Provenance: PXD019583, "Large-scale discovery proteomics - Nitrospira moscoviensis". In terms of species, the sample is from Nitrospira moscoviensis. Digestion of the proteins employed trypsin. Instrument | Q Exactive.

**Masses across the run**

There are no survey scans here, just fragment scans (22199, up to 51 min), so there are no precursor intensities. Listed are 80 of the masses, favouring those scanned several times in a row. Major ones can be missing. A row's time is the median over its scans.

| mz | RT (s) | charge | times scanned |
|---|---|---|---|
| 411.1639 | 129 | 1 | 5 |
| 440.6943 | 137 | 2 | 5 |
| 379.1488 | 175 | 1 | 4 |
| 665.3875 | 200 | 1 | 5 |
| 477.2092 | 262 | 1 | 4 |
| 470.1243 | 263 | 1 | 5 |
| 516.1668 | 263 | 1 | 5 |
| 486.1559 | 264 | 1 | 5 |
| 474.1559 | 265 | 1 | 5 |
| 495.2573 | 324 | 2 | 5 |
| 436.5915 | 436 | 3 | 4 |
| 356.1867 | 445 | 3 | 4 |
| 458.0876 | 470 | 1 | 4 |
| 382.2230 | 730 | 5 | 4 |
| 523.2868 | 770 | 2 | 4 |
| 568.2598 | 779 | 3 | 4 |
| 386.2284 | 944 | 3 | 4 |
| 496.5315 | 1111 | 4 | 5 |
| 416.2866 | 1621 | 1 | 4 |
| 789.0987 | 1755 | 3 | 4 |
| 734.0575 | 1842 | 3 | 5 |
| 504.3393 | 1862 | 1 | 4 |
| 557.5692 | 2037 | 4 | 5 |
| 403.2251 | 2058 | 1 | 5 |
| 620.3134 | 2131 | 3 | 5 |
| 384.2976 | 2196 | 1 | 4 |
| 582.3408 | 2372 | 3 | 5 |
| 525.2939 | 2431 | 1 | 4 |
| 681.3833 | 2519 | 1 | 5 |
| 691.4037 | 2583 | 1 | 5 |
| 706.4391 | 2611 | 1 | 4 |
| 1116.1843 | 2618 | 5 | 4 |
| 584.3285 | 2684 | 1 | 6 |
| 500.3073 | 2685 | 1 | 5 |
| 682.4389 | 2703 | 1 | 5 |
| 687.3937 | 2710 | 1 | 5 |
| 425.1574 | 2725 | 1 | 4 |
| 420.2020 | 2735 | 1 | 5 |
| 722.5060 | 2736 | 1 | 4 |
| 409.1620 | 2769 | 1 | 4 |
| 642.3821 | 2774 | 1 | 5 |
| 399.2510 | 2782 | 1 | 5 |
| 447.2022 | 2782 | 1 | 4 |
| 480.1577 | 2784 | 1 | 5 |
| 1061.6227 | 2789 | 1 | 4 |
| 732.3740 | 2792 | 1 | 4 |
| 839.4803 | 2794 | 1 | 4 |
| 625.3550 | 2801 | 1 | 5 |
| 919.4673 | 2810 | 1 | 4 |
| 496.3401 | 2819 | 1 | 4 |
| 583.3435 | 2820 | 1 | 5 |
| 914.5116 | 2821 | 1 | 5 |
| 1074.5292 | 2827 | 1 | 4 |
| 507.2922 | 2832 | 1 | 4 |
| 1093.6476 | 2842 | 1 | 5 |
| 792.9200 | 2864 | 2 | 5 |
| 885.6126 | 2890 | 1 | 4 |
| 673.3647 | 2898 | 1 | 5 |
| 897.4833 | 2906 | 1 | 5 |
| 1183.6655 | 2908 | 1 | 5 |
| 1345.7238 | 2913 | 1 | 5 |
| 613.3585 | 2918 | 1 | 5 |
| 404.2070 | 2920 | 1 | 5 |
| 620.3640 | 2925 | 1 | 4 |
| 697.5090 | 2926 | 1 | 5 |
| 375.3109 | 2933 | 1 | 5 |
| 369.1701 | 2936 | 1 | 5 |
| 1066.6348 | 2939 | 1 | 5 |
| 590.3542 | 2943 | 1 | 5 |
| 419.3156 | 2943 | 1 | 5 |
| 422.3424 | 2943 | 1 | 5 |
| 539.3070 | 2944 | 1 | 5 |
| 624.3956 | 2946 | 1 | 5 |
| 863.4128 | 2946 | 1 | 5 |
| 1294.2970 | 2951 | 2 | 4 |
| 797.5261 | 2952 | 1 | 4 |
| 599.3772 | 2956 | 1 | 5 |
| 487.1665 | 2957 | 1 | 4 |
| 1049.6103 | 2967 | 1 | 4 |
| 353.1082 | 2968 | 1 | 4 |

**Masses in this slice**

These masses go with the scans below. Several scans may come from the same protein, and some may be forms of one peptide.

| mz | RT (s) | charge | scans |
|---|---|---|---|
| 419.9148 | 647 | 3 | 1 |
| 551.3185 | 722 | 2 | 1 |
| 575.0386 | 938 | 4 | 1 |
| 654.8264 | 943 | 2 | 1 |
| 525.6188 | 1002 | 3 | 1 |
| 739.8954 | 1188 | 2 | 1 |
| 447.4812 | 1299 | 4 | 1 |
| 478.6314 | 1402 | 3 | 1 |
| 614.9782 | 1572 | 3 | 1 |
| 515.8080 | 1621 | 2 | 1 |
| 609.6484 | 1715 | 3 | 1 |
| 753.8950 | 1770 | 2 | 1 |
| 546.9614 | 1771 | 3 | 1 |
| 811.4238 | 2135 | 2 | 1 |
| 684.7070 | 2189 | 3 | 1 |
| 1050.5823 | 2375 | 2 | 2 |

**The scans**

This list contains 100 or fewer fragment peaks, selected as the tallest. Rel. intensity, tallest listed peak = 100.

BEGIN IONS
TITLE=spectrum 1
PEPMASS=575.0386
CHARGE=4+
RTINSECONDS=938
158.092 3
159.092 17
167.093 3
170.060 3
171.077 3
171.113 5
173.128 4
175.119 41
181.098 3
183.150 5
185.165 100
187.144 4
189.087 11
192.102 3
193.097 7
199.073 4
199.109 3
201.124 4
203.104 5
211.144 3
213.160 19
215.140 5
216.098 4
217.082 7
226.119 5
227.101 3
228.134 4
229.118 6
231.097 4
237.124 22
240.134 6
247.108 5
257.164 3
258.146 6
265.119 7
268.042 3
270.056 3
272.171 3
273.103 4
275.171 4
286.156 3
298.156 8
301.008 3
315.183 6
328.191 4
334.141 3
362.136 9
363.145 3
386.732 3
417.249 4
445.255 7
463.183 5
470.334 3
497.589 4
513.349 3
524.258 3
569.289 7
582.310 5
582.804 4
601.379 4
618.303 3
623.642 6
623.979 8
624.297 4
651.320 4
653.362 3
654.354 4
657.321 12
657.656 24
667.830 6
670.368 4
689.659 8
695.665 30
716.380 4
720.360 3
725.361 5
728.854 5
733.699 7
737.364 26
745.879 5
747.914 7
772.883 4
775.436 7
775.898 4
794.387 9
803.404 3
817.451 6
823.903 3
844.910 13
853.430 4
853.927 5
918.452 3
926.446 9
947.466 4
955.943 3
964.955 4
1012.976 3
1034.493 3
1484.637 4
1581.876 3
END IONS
What each peak is: 175.119 y1 +R, 445.255 y4 +QAA, 582.310 y9^2, 745.879 y12^2 +PTE, 497.589 y12^3, 853.430 y14^2 +TN, 569.289 y14^3, 623.642 y15^3 +Y, 657.321 y16^3 +T, 695.665 y17^3 +D, 213.160 b2 +VI, 328.191 b3 +D, 618.303 b15^3, 158.092 y1-17, 737.364 y12-17^2, 794.387 y13-17^2, 844.910 y14-17^2, 926.446 y15-17^2, 1034.493 y17-17^2, 853.927 b14-17^2, 918.452 b15-17^2, 185.165 a2, 171.113 internal-PT-28, 181.098 internal-PT-18, 189.087 internal-DT-28, 199.073 internal-DT-18, 199.109 internal-PT, 201.124 internal-ID-28, 203.104 internal-TE-28, 216.098 internal-TN, 217.082 internal-DT, 229.118 internal-ID, 231.097 internal-TE, 237.124 internal-TY-28, 247.108 internal-TY-18, 265.119 internal-TY, 623.979 y15^3 13C, 657.656 y16^3 13C
Putative peptide: VIDTYTNPTERNYREQAAR (leaning, 80%)
From: Tetratricopeptide repeat protein (NITMOv2_3816, A0A0K2GGZ1), if the peptide is right
Looks chimeric with: AGVWKQFETEKAAQK/3 at m/z 574.31, with 228.134 b3, 275.171 y2, 417.249 y4, 670.368 b6, 775.436 y7

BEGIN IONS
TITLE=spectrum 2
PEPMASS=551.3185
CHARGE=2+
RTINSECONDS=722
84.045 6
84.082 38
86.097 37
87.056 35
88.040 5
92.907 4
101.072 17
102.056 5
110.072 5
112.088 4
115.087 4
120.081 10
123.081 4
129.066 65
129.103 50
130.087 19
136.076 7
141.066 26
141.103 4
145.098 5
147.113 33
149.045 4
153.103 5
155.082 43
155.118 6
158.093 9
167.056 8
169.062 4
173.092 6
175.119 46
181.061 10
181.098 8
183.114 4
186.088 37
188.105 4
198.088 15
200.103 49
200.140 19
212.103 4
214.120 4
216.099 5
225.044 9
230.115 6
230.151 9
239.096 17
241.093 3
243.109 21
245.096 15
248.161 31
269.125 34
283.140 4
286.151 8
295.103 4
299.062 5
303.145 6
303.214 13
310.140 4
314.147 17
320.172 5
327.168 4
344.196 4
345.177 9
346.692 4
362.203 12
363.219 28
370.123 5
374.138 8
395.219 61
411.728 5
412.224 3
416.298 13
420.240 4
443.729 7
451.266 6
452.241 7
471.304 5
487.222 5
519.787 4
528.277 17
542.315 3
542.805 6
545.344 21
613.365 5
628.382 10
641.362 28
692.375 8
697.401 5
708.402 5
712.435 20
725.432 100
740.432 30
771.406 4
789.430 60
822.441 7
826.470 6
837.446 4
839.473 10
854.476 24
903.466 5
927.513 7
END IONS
What each peak is: 147.113 y1 +K, 248.161 y2 +T, 362.203 y3 +N, 528.277 b4, 641.362 b5 +L, 740.432 b6 +V, 854.476 b7 +N, 129.103 y1-18, 130.087 y1-17, 230.151 y2-18, 344.196 y3-18, 345.177 y3-17, 927.513 y8-18, 837.446 b7-17, 613.365 a5, 712.435 a6, 542.315 precursor-18^2, 542.805 precursor-17^2, 84.045 E-18 immonium, 84.082 K-17 immonium, 86.097 L/I immonium, 87.056 N immonium, 102.056 E immonium, 112.088 R-17 immonium
Putative peptide: RLEELVNTK (fairly confident, 95%)
From: CHASE3 domain-containing protein (NITMOv2_4532, A0A0K2GJ01)

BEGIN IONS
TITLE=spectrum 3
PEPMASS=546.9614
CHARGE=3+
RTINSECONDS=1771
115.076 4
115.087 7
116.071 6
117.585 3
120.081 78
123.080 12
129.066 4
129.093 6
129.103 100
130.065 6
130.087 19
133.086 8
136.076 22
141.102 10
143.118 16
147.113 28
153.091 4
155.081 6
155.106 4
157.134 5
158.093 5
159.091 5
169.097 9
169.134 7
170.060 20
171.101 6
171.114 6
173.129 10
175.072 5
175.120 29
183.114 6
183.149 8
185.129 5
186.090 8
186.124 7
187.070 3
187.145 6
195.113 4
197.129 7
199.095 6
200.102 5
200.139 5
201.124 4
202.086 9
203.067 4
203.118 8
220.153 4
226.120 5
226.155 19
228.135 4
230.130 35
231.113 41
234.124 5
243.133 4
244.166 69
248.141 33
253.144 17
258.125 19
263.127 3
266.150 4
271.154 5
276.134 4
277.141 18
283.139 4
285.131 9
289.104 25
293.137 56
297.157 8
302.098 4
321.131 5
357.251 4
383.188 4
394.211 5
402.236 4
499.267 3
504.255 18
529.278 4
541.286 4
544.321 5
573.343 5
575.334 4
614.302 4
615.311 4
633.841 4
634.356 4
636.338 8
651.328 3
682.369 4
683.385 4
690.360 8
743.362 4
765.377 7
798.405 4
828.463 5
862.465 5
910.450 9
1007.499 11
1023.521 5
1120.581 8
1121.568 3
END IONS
What each peak is: 147.113 y1 +K, 244.166 y2 +P, 357.251 y3 +I, 633.841 y11^2, 682.369 y12^2 +P, 276.134 b2 +QF, 541.286 b5 +PPA, 129.103 y1-18, 130.087 y1-17, 226.155 y2-18, 258.125 b2-18, 651.328 b6-18, 798.405 b7-18, 248.141 a2, 266.150 internal-PPA, 297.157 internal-PAQ, 394.211 internal-PPAQ, 120.081 F immonium
Putative peptide: QFPPAQFSHLEIPK (fairly confident, 90%)
From: CHASE3 domain-containing protein (NITMOv2_4532, A0A0K2GJ01)

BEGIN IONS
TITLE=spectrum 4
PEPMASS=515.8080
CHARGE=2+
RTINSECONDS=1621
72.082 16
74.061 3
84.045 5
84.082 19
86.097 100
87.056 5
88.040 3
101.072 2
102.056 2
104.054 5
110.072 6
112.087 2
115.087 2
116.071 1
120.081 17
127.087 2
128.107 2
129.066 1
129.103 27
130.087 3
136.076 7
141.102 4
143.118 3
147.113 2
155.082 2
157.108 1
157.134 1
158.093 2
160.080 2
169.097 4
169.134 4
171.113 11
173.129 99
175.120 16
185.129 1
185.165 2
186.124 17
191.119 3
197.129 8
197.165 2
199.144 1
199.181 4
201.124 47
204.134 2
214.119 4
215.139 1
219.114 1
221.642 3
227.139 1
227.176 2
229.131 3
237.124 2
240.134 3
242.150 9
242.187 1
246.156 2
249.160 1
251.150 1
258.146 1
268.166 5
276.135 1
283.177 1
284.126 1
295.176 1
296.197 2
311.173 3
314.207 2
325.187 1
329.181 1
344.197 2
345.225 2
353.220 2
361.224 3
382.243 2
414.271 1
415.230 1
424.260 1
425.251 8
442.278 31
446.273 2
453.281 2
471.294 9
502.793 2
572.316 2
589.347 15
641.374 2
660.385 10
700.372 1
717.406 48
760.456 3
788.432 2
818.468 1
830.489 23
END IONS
What each peak is: 175.120 y1 +R, 246.156 y2 +A, 345.225 y3 +V, 442.278 y4 +P, 589.347 y5 +F, 295.176 y5^2, 660.385 y6 +A, 717.406 y7 +G, 830.489 y8 +L, 201.124 b2 +SL, 314.207 b3 +L, 157.108 y1-18, 158.093 y1-17, 229.131 y2-17, 425.251 y4-17, 572.316 y5-17, 700.372 y7-17, 296.197 b3-18, 353.220 b4-18, 424.260 b5-18, 173.129 a2, 101.072 internal-GA-28, 129.066 internal-GA, 143.118 internal-LG-28, 169.134 internal-PV-28, 171.113 internal-LG, 191.119 internal-AF-28, 197.129 internal-PV, 199.181 internal-LL-28, 219.114 internal-AF, 227.176 internal-LL, 242.150 internal-LGA, 268.166 internal-PVA, 276.135 internal-GAF, 344.197 internal-FPV, 72.082 V immonium, 86.097 L/I immonium, 112.087 R-17 immonium, 120.081 F immonium
Putative peptide: SLLGAFPVAR (confident, 99%)
From: CHASE3 domain-containing protein (NITMOv2_4532, A0A0K2GJ01)

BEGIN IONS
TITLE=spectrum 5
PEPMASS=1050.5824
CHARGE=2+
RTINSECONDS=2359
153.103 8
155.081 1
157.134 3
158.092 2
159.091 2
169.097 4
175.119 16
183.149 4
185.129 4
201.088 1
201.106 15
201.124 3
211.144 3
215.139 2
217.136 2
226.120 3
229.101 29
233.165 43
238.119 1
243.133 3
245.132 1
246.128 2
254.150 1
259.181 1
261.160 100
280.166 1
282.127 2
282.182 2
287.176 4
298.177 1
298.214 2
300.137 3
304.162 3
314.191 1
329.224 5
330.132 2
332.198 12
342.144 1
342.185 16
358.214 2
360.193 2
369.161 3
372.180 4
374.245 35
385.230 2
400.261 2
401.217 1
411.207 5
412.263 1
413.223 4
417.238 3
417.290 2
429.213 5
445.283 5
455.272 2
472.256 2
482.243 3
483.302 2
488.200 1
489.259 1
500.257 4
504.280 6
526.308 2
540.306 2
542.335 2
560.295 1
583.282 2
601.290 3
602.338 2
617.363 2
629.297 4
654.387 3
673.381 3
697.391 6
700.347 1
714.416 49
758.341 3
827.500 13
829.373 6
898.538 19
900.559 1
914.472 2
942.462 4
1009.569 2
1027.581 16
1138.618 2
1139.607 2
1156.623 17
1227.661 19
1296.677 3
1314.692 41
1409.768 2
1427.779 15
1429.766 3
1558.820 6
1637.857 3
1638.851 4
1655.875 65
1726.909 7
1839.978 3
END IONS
What each peak is: 175.119 y1 +R, 304.162 y2 +E, 504.280 y4 +SL, 617.363 y5 +L, 714.416 y6 +P, 827.500 y7 +L, 898.538 y8 +A, 1027.581 y9 +E, 1156.623 y10 +E, 1227.661 y11 +A, 1314.692 y12 +S, 1427.779 y13 +L, 1558.820 y14 +M, 1655.875 y15 +P, 1726.909 y16 +A, 1839.978 y17 +L, 261.160 b2 +IF, 374.245 b3 +L, 445.283 b4 +A, 542.335 b5 +P, 673.381 b6 +M, 158.092 y1-17, 697.391 y6-17, 1009.569 y9-18, 1138.618 y10-18, 1139.607 y10-17, 1296.677 y12-18, 1409.768 y13-18, 1637.857 y15-18, 1638.851 y15-17, 233.165 a2, 417.290 a4, 157.134 internal-LA-28, 169.097 internal-AP, 183.149 internal-LP-28, 185.129 internal-LA, 201.088 internal-AE, 201.106 internal-PM-28, 201.124 internal-LS, 211.144 internal-LP, 215.139 internal-LE-28, 217.136 internal-ML-28, 229.101 internal-PM, 243.133 internal-LE, 245.132 internal-ML, 280.166 internal-PLS-18, 282.182 internal-LAP, 298.177 internal-PLS, 300.137 internal-APM, 330.132 internal-AEE, 332.198 internal-FLA, 342.185 internal-PML, 413.223 internal-LAPM, 500.257 internal-PMLSA, 540.306 internal-PLSLE, 629.297 internal-PMLSAE
Putative peptide: IFLAPMLSAEEALPLSLER (confident, 99%)
From: CHASE3 domain-containing protein (NITMOv2_4532, A0A0K2GJ01)

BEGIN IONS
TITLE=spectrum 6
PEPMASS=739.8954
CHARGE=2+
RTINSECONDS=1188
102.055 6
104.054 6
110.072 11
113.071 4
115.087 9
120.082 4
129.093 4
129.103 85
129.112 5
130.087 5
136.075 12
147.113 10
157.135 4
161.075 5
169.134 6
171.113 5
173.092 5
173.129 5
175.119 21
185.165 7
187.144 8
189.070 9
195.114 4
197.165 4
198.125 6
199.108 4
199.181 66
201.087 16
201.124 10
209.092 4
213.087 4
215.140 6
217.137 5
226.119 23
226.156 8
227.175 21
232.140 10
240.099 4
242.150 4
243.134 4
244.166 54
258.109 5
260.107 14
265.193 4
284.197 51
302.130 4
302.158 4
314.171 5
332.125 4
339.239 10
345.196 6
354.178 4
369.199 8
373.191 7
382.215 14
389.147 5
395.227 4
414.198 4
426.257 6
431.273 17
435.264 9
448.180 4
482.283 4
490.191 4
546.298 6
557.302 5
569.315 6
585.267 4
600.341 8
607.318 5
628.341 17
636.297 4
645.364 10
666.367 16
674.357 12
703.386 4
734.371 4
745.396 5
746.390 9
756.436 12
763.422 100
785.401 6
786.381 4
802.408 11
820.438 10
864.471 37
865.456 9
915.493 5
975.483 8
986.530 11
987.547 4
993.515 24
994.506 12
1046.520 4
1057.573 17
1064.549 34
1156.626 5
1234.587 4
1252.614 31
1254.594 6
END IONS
What each peak is: 175.119 y1 +R, 232.140 y2 +G, 369.199 y3 +H, 482.283 y4 +L, 569.315 y5 +S, 666.367 y6 +P, 763.422 y7 +P, 382.215 y7^2, 864.471 y8 +T, 993.515 y9 +E, 1064.549 y10 +A, 1252.614 y12 +GM, 227.175 b2 +LI, 284.197 b3 +G, 746.390 y7-17, 199.181 a2, 161.075 internal-GM-28, 171.113 internal-IG, 173.092 internal-AE-28, 173.129 internal-SL-28, 189.070 internal-GM, 195.114 internal-PP, 199.108 internal-TP, 201.087 internal-AE, 201.124 internal-SL, 260.107 internal-GMA, 332.125 internal-MAE, 373.191 internal-IGMA, 389.147 internal-GMAE, 395.227 internal-PPSL, 102.055 E immonium, 104.054 M immonium, 110.072 H immonium, 129.112 R immonium
Putative peptide: LIGMAETPPSLHGR (confident, 99%)
From: CHASE3 domain-containing protein (NITMOv2_4532, A0A0K2GJ01)

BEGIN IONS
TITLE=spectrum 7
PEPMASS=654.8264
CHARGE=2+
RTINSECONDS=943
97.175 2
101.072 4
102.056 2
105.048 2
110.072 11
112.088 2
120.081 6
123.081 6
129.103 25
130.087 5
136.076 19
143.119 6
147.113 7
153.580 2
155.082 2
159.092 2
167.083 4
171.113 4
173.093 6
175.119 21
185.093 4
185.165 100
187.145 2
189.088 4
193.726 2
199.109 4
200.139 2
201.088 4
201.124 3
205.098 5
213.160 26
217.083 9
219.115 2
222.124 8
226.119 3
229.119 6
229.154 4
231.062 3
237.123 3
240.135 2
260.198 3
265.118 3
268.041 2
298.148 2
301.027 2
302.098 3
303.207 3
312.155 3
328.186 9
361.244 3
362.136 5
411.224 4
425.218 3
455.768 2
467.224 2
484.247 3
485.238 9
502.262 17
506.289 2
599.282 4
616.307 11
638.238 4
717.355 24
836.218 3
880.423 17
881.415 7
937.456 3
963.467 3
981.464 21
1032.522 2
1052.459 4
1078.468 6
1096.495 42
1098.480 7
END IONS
What each peak is: 175.119 y1 +R, 502.262 y4 +PTE, 616.307 y5 +N, 717.355 y6 +T, 880.423 y7 +Y, 981.464 y8 +T, 1096.495 y9 +D, 213.160 b2 +VI, 328.186 b3 +D, 484.247 y4-18, 485.238 y4-17, 599.282 y5-17, 411.224 b4-18, 185.165 a2, 171.113 internal-PT-28, 189.088 internal-DT-28, 199.109 internal-PT, 201.124 internal-ID-28, 217.083 internal-DT, 229.119 internal-ID, 237.123 internal-TY-28, 265.118 internal-TY, 102.056 E immonium, 112.088 R-17 immonium, 136.076 Y immonium
Putative peptide: VIDTYTNPTER (confident, 99%)
From: Tetratricopeptide repeat protein (NITMOv2_3816, A0A0K2GGZ1)

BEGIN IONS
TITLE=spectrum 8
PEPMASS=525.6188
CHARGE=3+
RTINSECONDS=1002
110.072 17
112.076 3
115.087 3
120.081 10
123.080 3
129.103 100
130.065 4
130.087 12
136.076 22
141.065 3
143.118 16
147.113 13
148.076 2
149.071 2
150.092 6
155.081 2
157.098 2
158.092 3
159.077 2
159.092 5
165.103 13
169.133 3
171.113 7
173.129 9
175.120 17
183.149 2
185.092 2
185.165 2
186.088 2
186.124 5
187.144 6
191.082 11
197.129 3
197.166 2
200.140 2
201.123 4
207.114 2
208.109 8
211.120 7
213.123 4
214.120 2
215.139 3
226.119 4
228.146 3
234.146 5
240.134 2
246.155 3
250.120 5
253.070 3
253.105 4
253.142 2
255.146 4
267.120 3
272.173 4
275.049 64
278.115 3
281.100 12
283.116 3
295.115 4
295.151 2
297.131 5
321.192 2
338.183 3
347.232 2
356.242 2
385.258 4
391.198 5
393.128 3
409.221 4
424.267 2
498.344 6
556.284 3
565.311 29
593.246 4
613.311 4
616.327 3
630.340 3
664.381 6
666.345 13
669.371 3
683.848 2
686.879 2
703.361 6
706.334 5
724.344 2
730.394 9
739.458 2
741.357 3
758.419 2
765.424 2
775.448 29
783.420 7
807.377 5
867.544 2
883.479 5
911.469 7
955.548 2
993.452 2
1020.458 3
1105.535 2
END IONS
What each peak is: 175.120 y1 +R, 246.155 y2 +A, 409.221 y3 +Y, 565.311 y5 +GV, 664.381 y6 +V, 171.113 b2 +AV, 556.284 b5 +NRD, 669.371 b6 +L, 783.420 b7 +N, 911.469 b8 +Q, 158.092 y1-17, 228.146 y2-18, 143.118 a2, 883.479 a8, 136.076 Y immonium
Putative peptide: AVNRDLNQVGVYAR (confident, 99%)
From: 4-hydroxy-tetrahydrodipicolinate reductase (dapB, A0A0K2G7A9)

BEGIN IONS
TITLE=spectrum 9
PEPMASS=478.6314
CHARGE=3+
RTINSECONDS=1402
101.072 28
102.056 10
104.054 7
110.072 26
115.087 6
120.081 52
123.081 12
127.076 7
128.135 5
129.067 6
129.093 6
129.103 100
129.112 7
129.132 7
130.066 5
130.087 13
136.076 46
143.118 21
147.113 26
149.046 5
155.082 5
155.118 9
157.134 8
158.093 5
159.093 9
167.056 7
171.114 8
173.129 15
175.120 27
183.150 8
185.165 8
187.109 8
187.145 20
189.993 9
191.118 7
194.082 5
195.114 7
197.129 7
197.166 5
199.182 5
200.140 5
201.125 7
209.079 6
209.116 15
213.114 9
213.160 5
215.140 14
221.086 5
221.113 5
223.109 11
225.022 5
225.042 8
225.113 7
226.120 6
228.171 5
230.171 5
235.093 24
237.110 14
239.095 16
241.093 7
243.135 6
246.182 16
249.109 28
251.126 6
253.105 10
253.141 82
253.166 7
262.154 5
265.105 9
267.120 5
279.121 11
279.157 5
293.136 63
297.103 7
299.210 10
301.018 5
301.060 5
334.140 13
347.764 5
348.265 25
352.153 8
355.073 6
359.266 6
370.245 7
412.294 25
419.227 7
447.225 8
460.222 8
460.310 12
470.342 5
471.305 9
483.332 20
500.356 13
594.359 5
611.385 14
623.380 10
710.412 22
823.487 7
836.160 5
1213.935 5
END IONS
What each peak is: 147.113 y1 +K, 246.182 y2 +V, 359.266 y3 +I, 460.310 y4 +T, 623.380 y5 +Y, 710.412 y6 +S, 823.487 y7 +L, 200.140 b2 +KA, 299.210 b3 +V, 412.294 b4 +L, 483.332 b5 +A, 611.385 b6 +Q, 129.103 y1-18, 130.087 y1-17, 228.171 y2-18, 594.359 b6-17, 101.072 Q immonium, 136.076 Y immonium
Putative peptide: KAVLAQLSYTIVK (confident, 99%)
From: RND-type efflux transporter, membrane-fusion protein (NITMOv2_3977, A0A0K2GHE9)

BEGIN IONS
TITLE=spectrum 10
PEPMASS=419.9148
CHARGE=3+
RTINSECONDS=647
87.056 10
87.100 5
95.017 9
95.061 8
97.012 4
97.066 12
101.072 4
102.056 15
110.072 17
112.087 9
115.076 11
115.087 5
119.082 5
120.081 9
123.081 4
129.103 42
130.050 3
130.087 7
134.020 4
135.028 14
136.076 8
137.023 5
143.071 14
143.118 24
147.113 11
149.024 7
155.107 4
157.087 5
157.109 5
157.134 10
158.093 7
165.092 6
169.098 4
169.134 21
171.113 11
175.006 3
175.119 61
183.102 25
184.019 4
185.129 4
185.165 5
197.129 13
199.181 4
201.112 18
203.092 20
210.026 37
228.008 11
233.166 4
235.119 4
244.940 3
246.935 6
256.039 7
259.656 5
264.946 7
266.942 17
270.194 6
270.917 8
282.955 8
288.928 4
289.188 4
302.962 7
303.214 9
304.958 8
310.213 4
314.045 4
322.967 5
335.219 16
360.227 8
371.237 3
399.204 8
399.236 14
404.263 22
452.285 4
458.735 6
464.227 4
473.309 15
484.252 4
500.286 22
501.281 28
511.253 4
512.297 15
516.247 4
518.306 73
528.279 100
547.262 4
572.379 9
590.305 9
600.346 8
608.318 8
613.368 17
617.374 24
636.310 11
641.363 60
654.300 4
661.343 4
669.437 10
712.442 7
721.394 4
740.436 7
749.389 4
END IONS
Compared with scan 2, the neutral mass is about 156.10 Da heavier. Shared peaks include scan 2's b4, b5 and b6. Shifted by that mass: scan 2's y1 to 303.214 (y2 here), y2 to 404.263 (y3 here), y3 to 518.306 (y4 here).
What each peak is: 175.119 y1 +R, 303.214 y2 +K, 404.263 y3 +T, 518.306 y4 +N, 259.656 y4^2, 617.374 y5 +V, 270.194 b2 +RL, 399.236 b3 +E, 528.279 b4 +E, 641.363 b5 +L, 740.436 b6 +V, 157.109 y1-18, 158.093 y1-17, 501.281 y4-17, 600.346 y5-17, 712.442 y6-18, 511.253 b4-17, 371.237 a3, 500.286 a4, 613.368 a5, 87.056 N immonium, 102.056 E immonium, 112.087 R-17 immonium
Putative peptide: RLEELVNTKR (confident, 99%)
From: CHASE3 domain-containing protein (NITMOv2_4532, A0A0K2GJ01)

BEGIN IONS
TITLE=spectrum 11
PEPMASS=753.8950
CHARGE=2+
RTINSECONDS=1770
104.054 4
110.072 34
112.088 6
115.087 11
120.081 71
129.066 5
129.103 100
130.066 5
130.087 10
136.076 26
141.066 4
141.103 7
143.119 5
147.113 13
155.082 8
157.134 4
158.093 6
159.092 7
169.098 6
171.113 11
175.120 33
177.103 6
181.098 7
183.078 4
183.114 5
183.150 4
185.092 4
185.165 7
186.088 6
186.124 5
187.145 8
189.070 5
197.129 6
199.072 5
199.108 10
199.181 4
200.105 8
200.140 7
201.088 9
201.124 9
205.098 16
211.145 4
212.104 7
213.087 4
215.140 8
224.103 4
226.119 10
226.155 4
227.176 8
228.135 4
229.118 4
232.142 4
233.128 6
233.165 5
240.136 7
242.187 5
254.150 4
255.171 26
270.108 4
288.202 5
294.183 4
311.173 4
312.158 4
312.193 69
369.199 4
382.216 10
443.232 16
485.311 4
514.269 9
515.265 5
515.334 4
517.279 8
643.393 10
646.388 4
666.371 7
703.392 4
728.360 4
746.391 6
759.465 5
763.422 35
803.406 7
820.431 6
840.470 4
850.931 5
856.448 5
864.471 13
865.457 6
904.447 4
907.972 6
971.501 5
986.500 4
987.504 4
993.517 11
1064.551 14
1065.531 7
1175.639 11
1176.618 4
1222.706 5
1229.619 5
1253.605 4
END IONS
Relative to scan 6, the neutral mass is about 28.00 Da heavier. The peaks in common include that scan's y2, y3, y6, y7, y7^2, y8, y9 and y10. Shifted by that mass: scan 6's b2 to 255.171, b3 to 312.193.
What each peak is: 175.120 y1 +R, 232.142 y2 +G, 369.199 y3 +H, 666.371 y6 +PSL, 763.422 y7 +P, 382.216 y7^2, 864.471 y8 +T, 993.517 y9 +E, 1064.551 y10 +A, 255.171 b2 +(fo)-LI, 312.193 b3 +G, 443.232 b4 +M, 514.269 b5 +A, 158.093 y1-17, 746.391 y7-17, 294.183 b3-18, 227.176 a2, 104.054 M immonium, 110.072 H immonium, 112.088 R-17 immonium
Putative peptide: (fo)-LIGMAETPPSLHGR (fairly confident, 90%)
From: CHASE3 domain-containing protein (NITMOv2_4532, A0A0K2GJ01)

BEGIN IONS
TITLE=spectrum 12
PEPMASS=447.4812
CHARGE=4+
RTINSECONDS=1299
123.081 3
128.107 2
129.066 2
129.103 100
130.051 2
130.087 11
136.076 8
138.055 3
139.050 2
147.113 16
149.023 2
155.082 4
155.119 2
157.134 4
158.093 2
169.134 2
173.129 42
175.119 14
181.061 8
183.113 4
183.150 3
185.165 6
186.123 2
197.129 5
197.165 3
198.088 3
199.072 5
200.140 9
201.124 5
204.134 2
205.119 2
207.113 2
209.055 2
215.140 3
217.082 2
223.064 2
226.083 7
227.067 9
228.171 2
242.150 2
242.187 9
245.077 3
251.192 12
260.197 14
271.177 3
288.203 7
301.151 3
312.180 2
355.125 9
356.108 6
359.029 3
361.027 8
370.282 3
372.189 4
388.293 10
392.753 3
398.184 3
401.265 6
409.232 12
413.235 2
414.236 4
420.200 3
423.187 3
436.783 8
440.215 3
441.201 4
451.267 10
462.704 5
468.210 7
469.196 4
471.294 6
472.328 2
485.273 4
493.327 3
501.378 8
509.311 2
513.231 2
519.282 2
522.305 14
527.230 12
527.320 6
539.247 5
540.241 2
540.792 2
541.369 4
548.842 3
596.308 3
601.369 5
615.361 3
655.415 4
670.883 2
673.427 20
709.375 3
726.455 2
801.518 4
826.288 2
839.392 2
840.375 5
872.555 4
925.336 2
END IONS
What each peak is: 175.119 y1 +R, 288.203 y2 +L, 451.267 y3 +Y, 522.305 y4 +A, 228.171 b2 +KV, 398.184 b7^2, 462.704 b8^2 +E, 527.230 b9^2 +E, 158.093 y1-17, 271.177 y2-17, 596.308 precursor^3, 136.076 Y immonium
Putative peptide: KVDEGEHEEVLAYLR (fairly confident, 90%)
From: CHASE3 domain-containing protein (NITMOv2_4532, A0A0K2GJ01)

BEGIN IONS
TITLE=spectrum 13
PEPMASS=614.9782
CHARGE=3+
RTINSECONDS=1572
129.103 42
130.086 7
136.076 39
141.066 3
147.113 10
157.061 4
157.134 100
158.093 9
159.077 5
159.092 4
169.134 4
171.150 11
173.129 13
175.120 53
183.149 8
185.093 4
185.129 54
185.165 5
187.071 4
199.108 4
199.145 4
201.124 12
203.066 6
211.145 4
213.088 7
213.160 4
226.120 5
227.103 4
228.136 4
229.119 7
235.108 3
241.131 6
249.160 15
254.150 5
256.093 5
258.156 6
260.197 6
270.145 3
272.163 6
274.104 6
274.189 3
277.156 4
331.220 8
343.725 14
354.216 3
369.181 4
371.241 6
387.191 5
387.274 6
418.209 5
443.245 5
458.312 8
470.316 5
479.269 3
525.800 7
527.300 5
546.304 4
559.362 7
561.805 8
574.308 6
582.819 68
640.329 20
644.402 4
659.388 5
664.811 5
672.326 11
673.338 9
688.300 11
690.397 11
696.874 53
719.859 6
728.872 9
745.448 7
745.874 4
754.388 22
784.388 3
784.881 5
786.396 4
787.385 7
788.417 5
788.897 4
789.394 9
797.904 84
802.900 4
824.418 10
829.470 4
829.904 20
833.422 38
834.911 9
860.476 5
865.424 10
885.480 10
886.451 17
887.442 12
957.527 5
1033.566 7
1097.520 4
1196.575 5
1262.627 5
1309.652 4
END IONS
What each peak is: 175.120 y1 +R, 754.388 y6, 672.326 y11^2, 728.872 y12^2 +I, 786.396 y13^2 +D, 829.904 y14^2 +S, 865.424 y15^2 +A, 185.129 b2 +LA, 272.163 b3 +S, 387.191 b4 +D, 834.911 b15^2, 158.093 y1-17, 258.156 y2-64, 371.241 y3-64, 418.209 y3-17, 690.397 y6-64, 640.329 y11-64^2, 696.874 y12-64^2, 719.859 y12-18^2, 797.904 y14-64^2, 833.422 y15-64^2, 254.150 b3-18, 369.181 b4-18, 157.134 a2, 256.093 internal-ASD-18, 274.104 internal-ASD, 136.076 Y immonium
Putative peptide: LASDIDNGFRGYVLM(ox)R (fairly confident, 90%)
From: CHASE3 domain-containing protein (NITMOv2_4532, A0A0K2GJ01)

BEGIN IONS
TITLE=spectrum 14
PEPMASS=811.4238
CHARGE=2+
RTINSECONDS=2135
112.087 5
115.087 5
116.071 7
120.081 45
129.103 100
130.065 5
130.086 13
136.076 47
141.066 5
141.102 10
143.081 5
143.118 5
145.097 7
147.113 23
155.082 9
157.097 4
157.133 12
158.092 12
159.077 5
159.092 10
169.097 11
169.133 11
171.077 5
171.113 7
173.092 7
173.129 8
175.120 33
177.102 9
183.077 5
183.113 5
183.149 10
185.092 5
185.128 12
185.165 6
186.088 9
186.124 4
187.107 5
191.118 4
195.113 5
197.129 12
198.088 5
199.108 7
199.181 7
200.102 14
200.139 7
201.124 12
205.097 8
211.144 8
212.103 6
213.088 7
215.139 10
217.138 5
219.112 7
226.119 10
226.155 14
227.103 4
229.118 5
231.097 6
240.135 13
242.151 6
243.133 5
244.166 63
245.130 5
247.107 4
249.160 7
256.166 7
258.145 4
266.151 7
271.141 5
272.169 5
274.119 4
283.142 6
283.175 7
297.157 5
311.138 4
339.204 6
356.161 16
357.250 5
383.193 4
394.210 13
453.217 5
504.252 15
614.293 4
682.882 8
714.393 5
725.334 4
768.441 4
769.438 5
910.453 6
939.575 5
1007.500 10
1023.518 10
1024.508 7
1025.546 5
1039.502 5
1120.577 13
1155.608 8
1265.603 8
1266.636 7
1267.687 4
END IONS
Relative to scan 3, the neutral mass is about 17.03 Da lighter. Shared peaks include scan 3's y1, y2 and y3.
What each peak is: 147.113 y1 +K, 244.166 y2 +P, 357.250 y3 +I, 356.161 b3 +(pyro)-QFP, 453.217 b4 +P, 1265.603 b11, 129.103 y1-18, 130.086 y1-17, 226.155 y2-18, 120.081 F immonium
Putative peptide: (pyro)-QFPPAQFSHLEIPK (fairly confident, 90%)
From: CHASE3 domain-containing protein (NITMOv2_4532, A0A0K2GJ01)

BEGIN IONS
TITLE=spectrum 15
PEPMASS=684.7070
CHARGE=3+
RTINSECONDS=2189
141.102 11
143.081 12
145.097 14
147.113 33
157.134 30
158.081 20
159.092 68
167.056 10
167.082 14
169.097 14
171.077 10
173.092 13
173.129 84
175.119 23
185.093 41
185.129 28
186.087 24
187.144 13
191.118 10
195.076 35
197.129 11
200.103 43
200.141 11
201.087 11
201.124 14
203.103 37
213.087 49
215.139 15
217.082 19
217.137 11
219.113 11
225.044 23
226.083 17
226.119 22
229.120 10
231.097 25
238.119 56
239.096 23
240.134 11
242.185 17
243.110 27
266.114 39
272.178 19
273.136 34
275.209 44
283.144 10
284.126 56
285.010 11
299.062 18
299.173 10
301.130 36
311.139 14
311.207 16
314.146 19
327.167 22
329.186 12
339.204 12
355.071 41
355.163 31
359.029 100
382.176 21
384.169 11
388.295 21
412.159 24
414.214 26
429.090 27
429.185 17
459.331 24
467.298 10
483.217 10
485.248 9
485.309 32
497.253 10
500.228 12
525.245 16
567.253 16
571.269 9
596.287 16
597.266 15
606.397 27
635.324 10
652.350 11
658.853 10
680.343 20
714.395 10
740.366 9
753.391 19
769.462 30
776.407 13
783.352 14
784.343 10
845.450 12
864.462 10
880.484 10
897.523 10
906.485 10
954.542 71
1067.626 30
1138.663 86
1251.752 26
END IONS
What each peak is: 147.113 y1 +K, 275.209 y2 +K, 388.295 y3 +I, 459.331 y4 +A, 606.397 y5 +F, 769.462 y6 +Y, 897.523 y7 +Q, 954.542 y8 +G, 1067.626 y9 +L, 1138.663 y10 +A, 1251.752 y11 +I, 231.097 b2 +ET, 213.087 b2-18, 284.126 b3-18, 355.163 b4-18, 483.217 b5-18, 597.266 b6-18, 783.352 b7-18, 203.103 a2, 299.173 internal-LGQ, 314.146 internal-AQN, 382.176 internal-YFA, 414.214 internal-NWI, 485.248 internal-NWIA, 500.228 internal-AQNW, 159.092 W immonium
Putative peptide: ETAAQNWIALGQYFAIKK (confident, 99%)
From: Tetratricopeptide repeat protein (NITMOv2_3816, A0A0K2GGZ1)

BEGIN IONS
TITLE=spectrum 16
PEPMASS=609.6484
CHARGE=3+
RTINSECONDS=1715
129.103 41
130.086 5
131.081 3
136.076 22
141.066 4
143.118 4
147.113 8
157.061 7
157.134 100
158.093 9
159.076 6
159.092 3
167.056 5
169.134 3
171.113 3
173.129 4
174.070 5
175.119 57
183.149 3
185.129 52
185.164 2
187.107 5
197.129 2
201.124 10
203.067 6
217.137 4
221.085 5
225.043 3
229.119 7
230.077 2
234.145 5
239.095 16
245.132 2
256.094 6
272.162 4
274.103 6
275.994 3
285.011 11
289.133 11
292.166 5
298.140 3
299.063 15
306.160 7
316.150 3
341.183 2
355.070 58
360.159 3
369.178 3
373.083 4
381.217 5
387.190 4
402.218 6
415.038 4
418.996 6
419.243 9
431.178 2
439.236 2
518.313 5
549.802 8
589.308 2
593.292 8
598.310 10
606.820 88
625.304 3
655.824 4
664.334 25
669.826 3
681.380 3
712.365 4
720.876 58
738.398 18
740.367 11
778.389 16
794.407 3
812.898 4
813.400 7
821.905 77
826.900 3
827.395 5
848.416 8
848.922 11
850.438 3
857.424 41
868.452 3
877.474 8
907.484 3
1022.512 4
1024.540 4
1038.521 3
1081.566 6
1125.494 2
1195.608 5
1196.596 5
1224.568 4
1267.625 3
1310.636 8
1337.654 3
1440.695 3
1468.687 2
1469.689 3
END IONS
Compared with scan 13, the neutral mass is about 15.99 Da lighter. Recurring here: that scan's b2, b3, b4 and y1. Shifted by that mass, divided by the ion's charge: that scan's y6 to 738.398, y11^2 to 664.334, y12^2 to 720.876, y13^2 to 778.389, y14^2 to 821.905.
What each peak is: 175.119 y1 +R, 306.160 y2 +M, 419.243 y3 +L, 518.313 y4 +V, 681.380 y5 +Y, 738.398 y6 +G, 549.802 y9^2 +GFR, 606.820 y10^2 +N, 664.334 y11^2 +D, 720.876 y12^2 +I, 778.389 y13^2 +D, 821.905 y14^2 +S, 857.424 y15^2 +A, 185.129 b2 +LA, 272.162 b3 +S, 387.190 b4 +D, 158.093 y1-17, 289.133 y2-17, 402.218 y3-17, 877.474 y7-17, 439.236 y7-17^2, 1024.540 y8-17, 1081.566 y9-17, 1195.608 y10-17, 598.310 y10-17^2, 1310.636 y11-17, 655.824 y11-17^2, 712.365 y12-17^2, 812.898 y14-18^2, 813.400 y14-17^2, 848.416 y15-18^2, 369.178 b4-18, 157.134 a2, 131.081 internal-AS-28, 141.066 internal-AS-18, 159.076 internal-AS, 201.124 internal-DI-28, 203.067 internal-SD, 217.137 internal-LM-28, 229.119 internal-DI, 230.077 internal-DN, 245.132 internal-LM, 256.094 internal-ASD-18, 274.103 internal-ASD, 298.140 internal-SDI-18, 316.150 internal-SDI, 431.178 internal-SDID, 136.076 Y immonium, 848.922 y15-18^2 13C
Putative peptide: LASDIDNGFRGYVLMR (confident, 99%)
From: CHASE3 domain-containing protein (NITMOv2_4532, A0A0K2GJ01)

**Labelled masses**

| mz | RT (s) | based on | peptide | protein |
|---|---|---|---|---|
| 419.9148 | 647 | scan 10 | RLEELVNTKR | CHASE3 domain-containing protein (A0A0K2GJ01) |
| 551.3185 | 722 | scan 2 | RLEELVNTK | CHASE3 domain-containing protein (A0A0K2GJ01) |
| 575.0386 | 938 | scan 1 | VIDTYTNPTERNYREQAAR (uncertain) | Tetratricopeptide repeat protein (A0A0K2GGZ1), if the peptide is right |
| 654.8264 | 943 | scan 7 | VIDTYTNPTER | Tetratricopeptide repeat protein (A0A0K2GGZ1) |
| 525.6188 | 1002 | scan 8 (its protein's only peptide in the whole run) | AVNRDLNQVGVYAR | dapB (rests on one peptide) |
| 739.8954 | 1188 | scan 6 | LIGMAETPPSLHGR | CHASE3 domain-containing protein (A0A0K2GJ01) |
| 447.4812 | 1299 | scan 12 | KVDEGEHEEVLAYLR | CHASE3 domain-containing protein (A0A0K2GJ01) |
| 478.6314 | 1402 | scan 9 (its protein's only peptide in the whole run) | KAVLAQLSYTIVK | RND-type efflux transporter, membrane-fusion protein (A0A0K2GHE9) (rests on one peptide) |
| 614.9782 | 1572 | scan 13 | LASDIDNGFRGYVLM(ox)R | CHASE3 domain-containing protein (A0A0K2GJ01) |
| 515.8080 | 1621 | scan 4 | SLLGAFPVAR | CHASE3 domain-containing protein (A0A0K2GJ01) |
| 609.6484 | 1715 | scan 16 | LASDIDNGFRGYVLMR | CHASE3 domain-containing protein (A0A0K2GJ01) |
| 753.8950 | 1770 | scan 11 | (fo)-LIGMAETPPSLHGR | CHASE3 domain-containing protein (A0A0K2GJ01) |
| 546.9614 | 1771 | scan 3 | QFPPAQFSHLEIPK | CHASE3 domain-containing protein (A0A0K2GJ01) |
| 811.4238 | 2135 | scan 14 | (pyro)-QFPPAQFSHLEIPK | CHASE3 domain-containing protein (A0A0K2GJ01) |
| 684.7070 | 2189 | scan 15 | ETAAQNWIALGQYFAIKK | Tetratricopeptide repeat protein (A0A0K2GGZ1) |
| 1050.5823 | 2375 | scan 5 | IFLAPMLSAEEALPLSLER | CHASE3 domain-containing protein (A0A0K2GJ01) |

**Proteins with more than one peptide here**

- Scans 2, 3, 4, 5, 6, 10, 11, 12, 13, 14 and 16: 8 peptides of CHASE3 domain-containing protein (NITMOv2_4532, A0A0K2GJ01). These scans cover residues 59-74, 77-109, 116-125, 130-144, 169-182 and 200-209 of its 213 residues.
- Scans 7 and 15: 2 peptides of Tetratricopeptide repeat protein (NITMOv2_3816, A0A0K2GGZ1). These scans cover residues 95-112 and 124-134 of its 160 residues. Scan 1 may belong here too.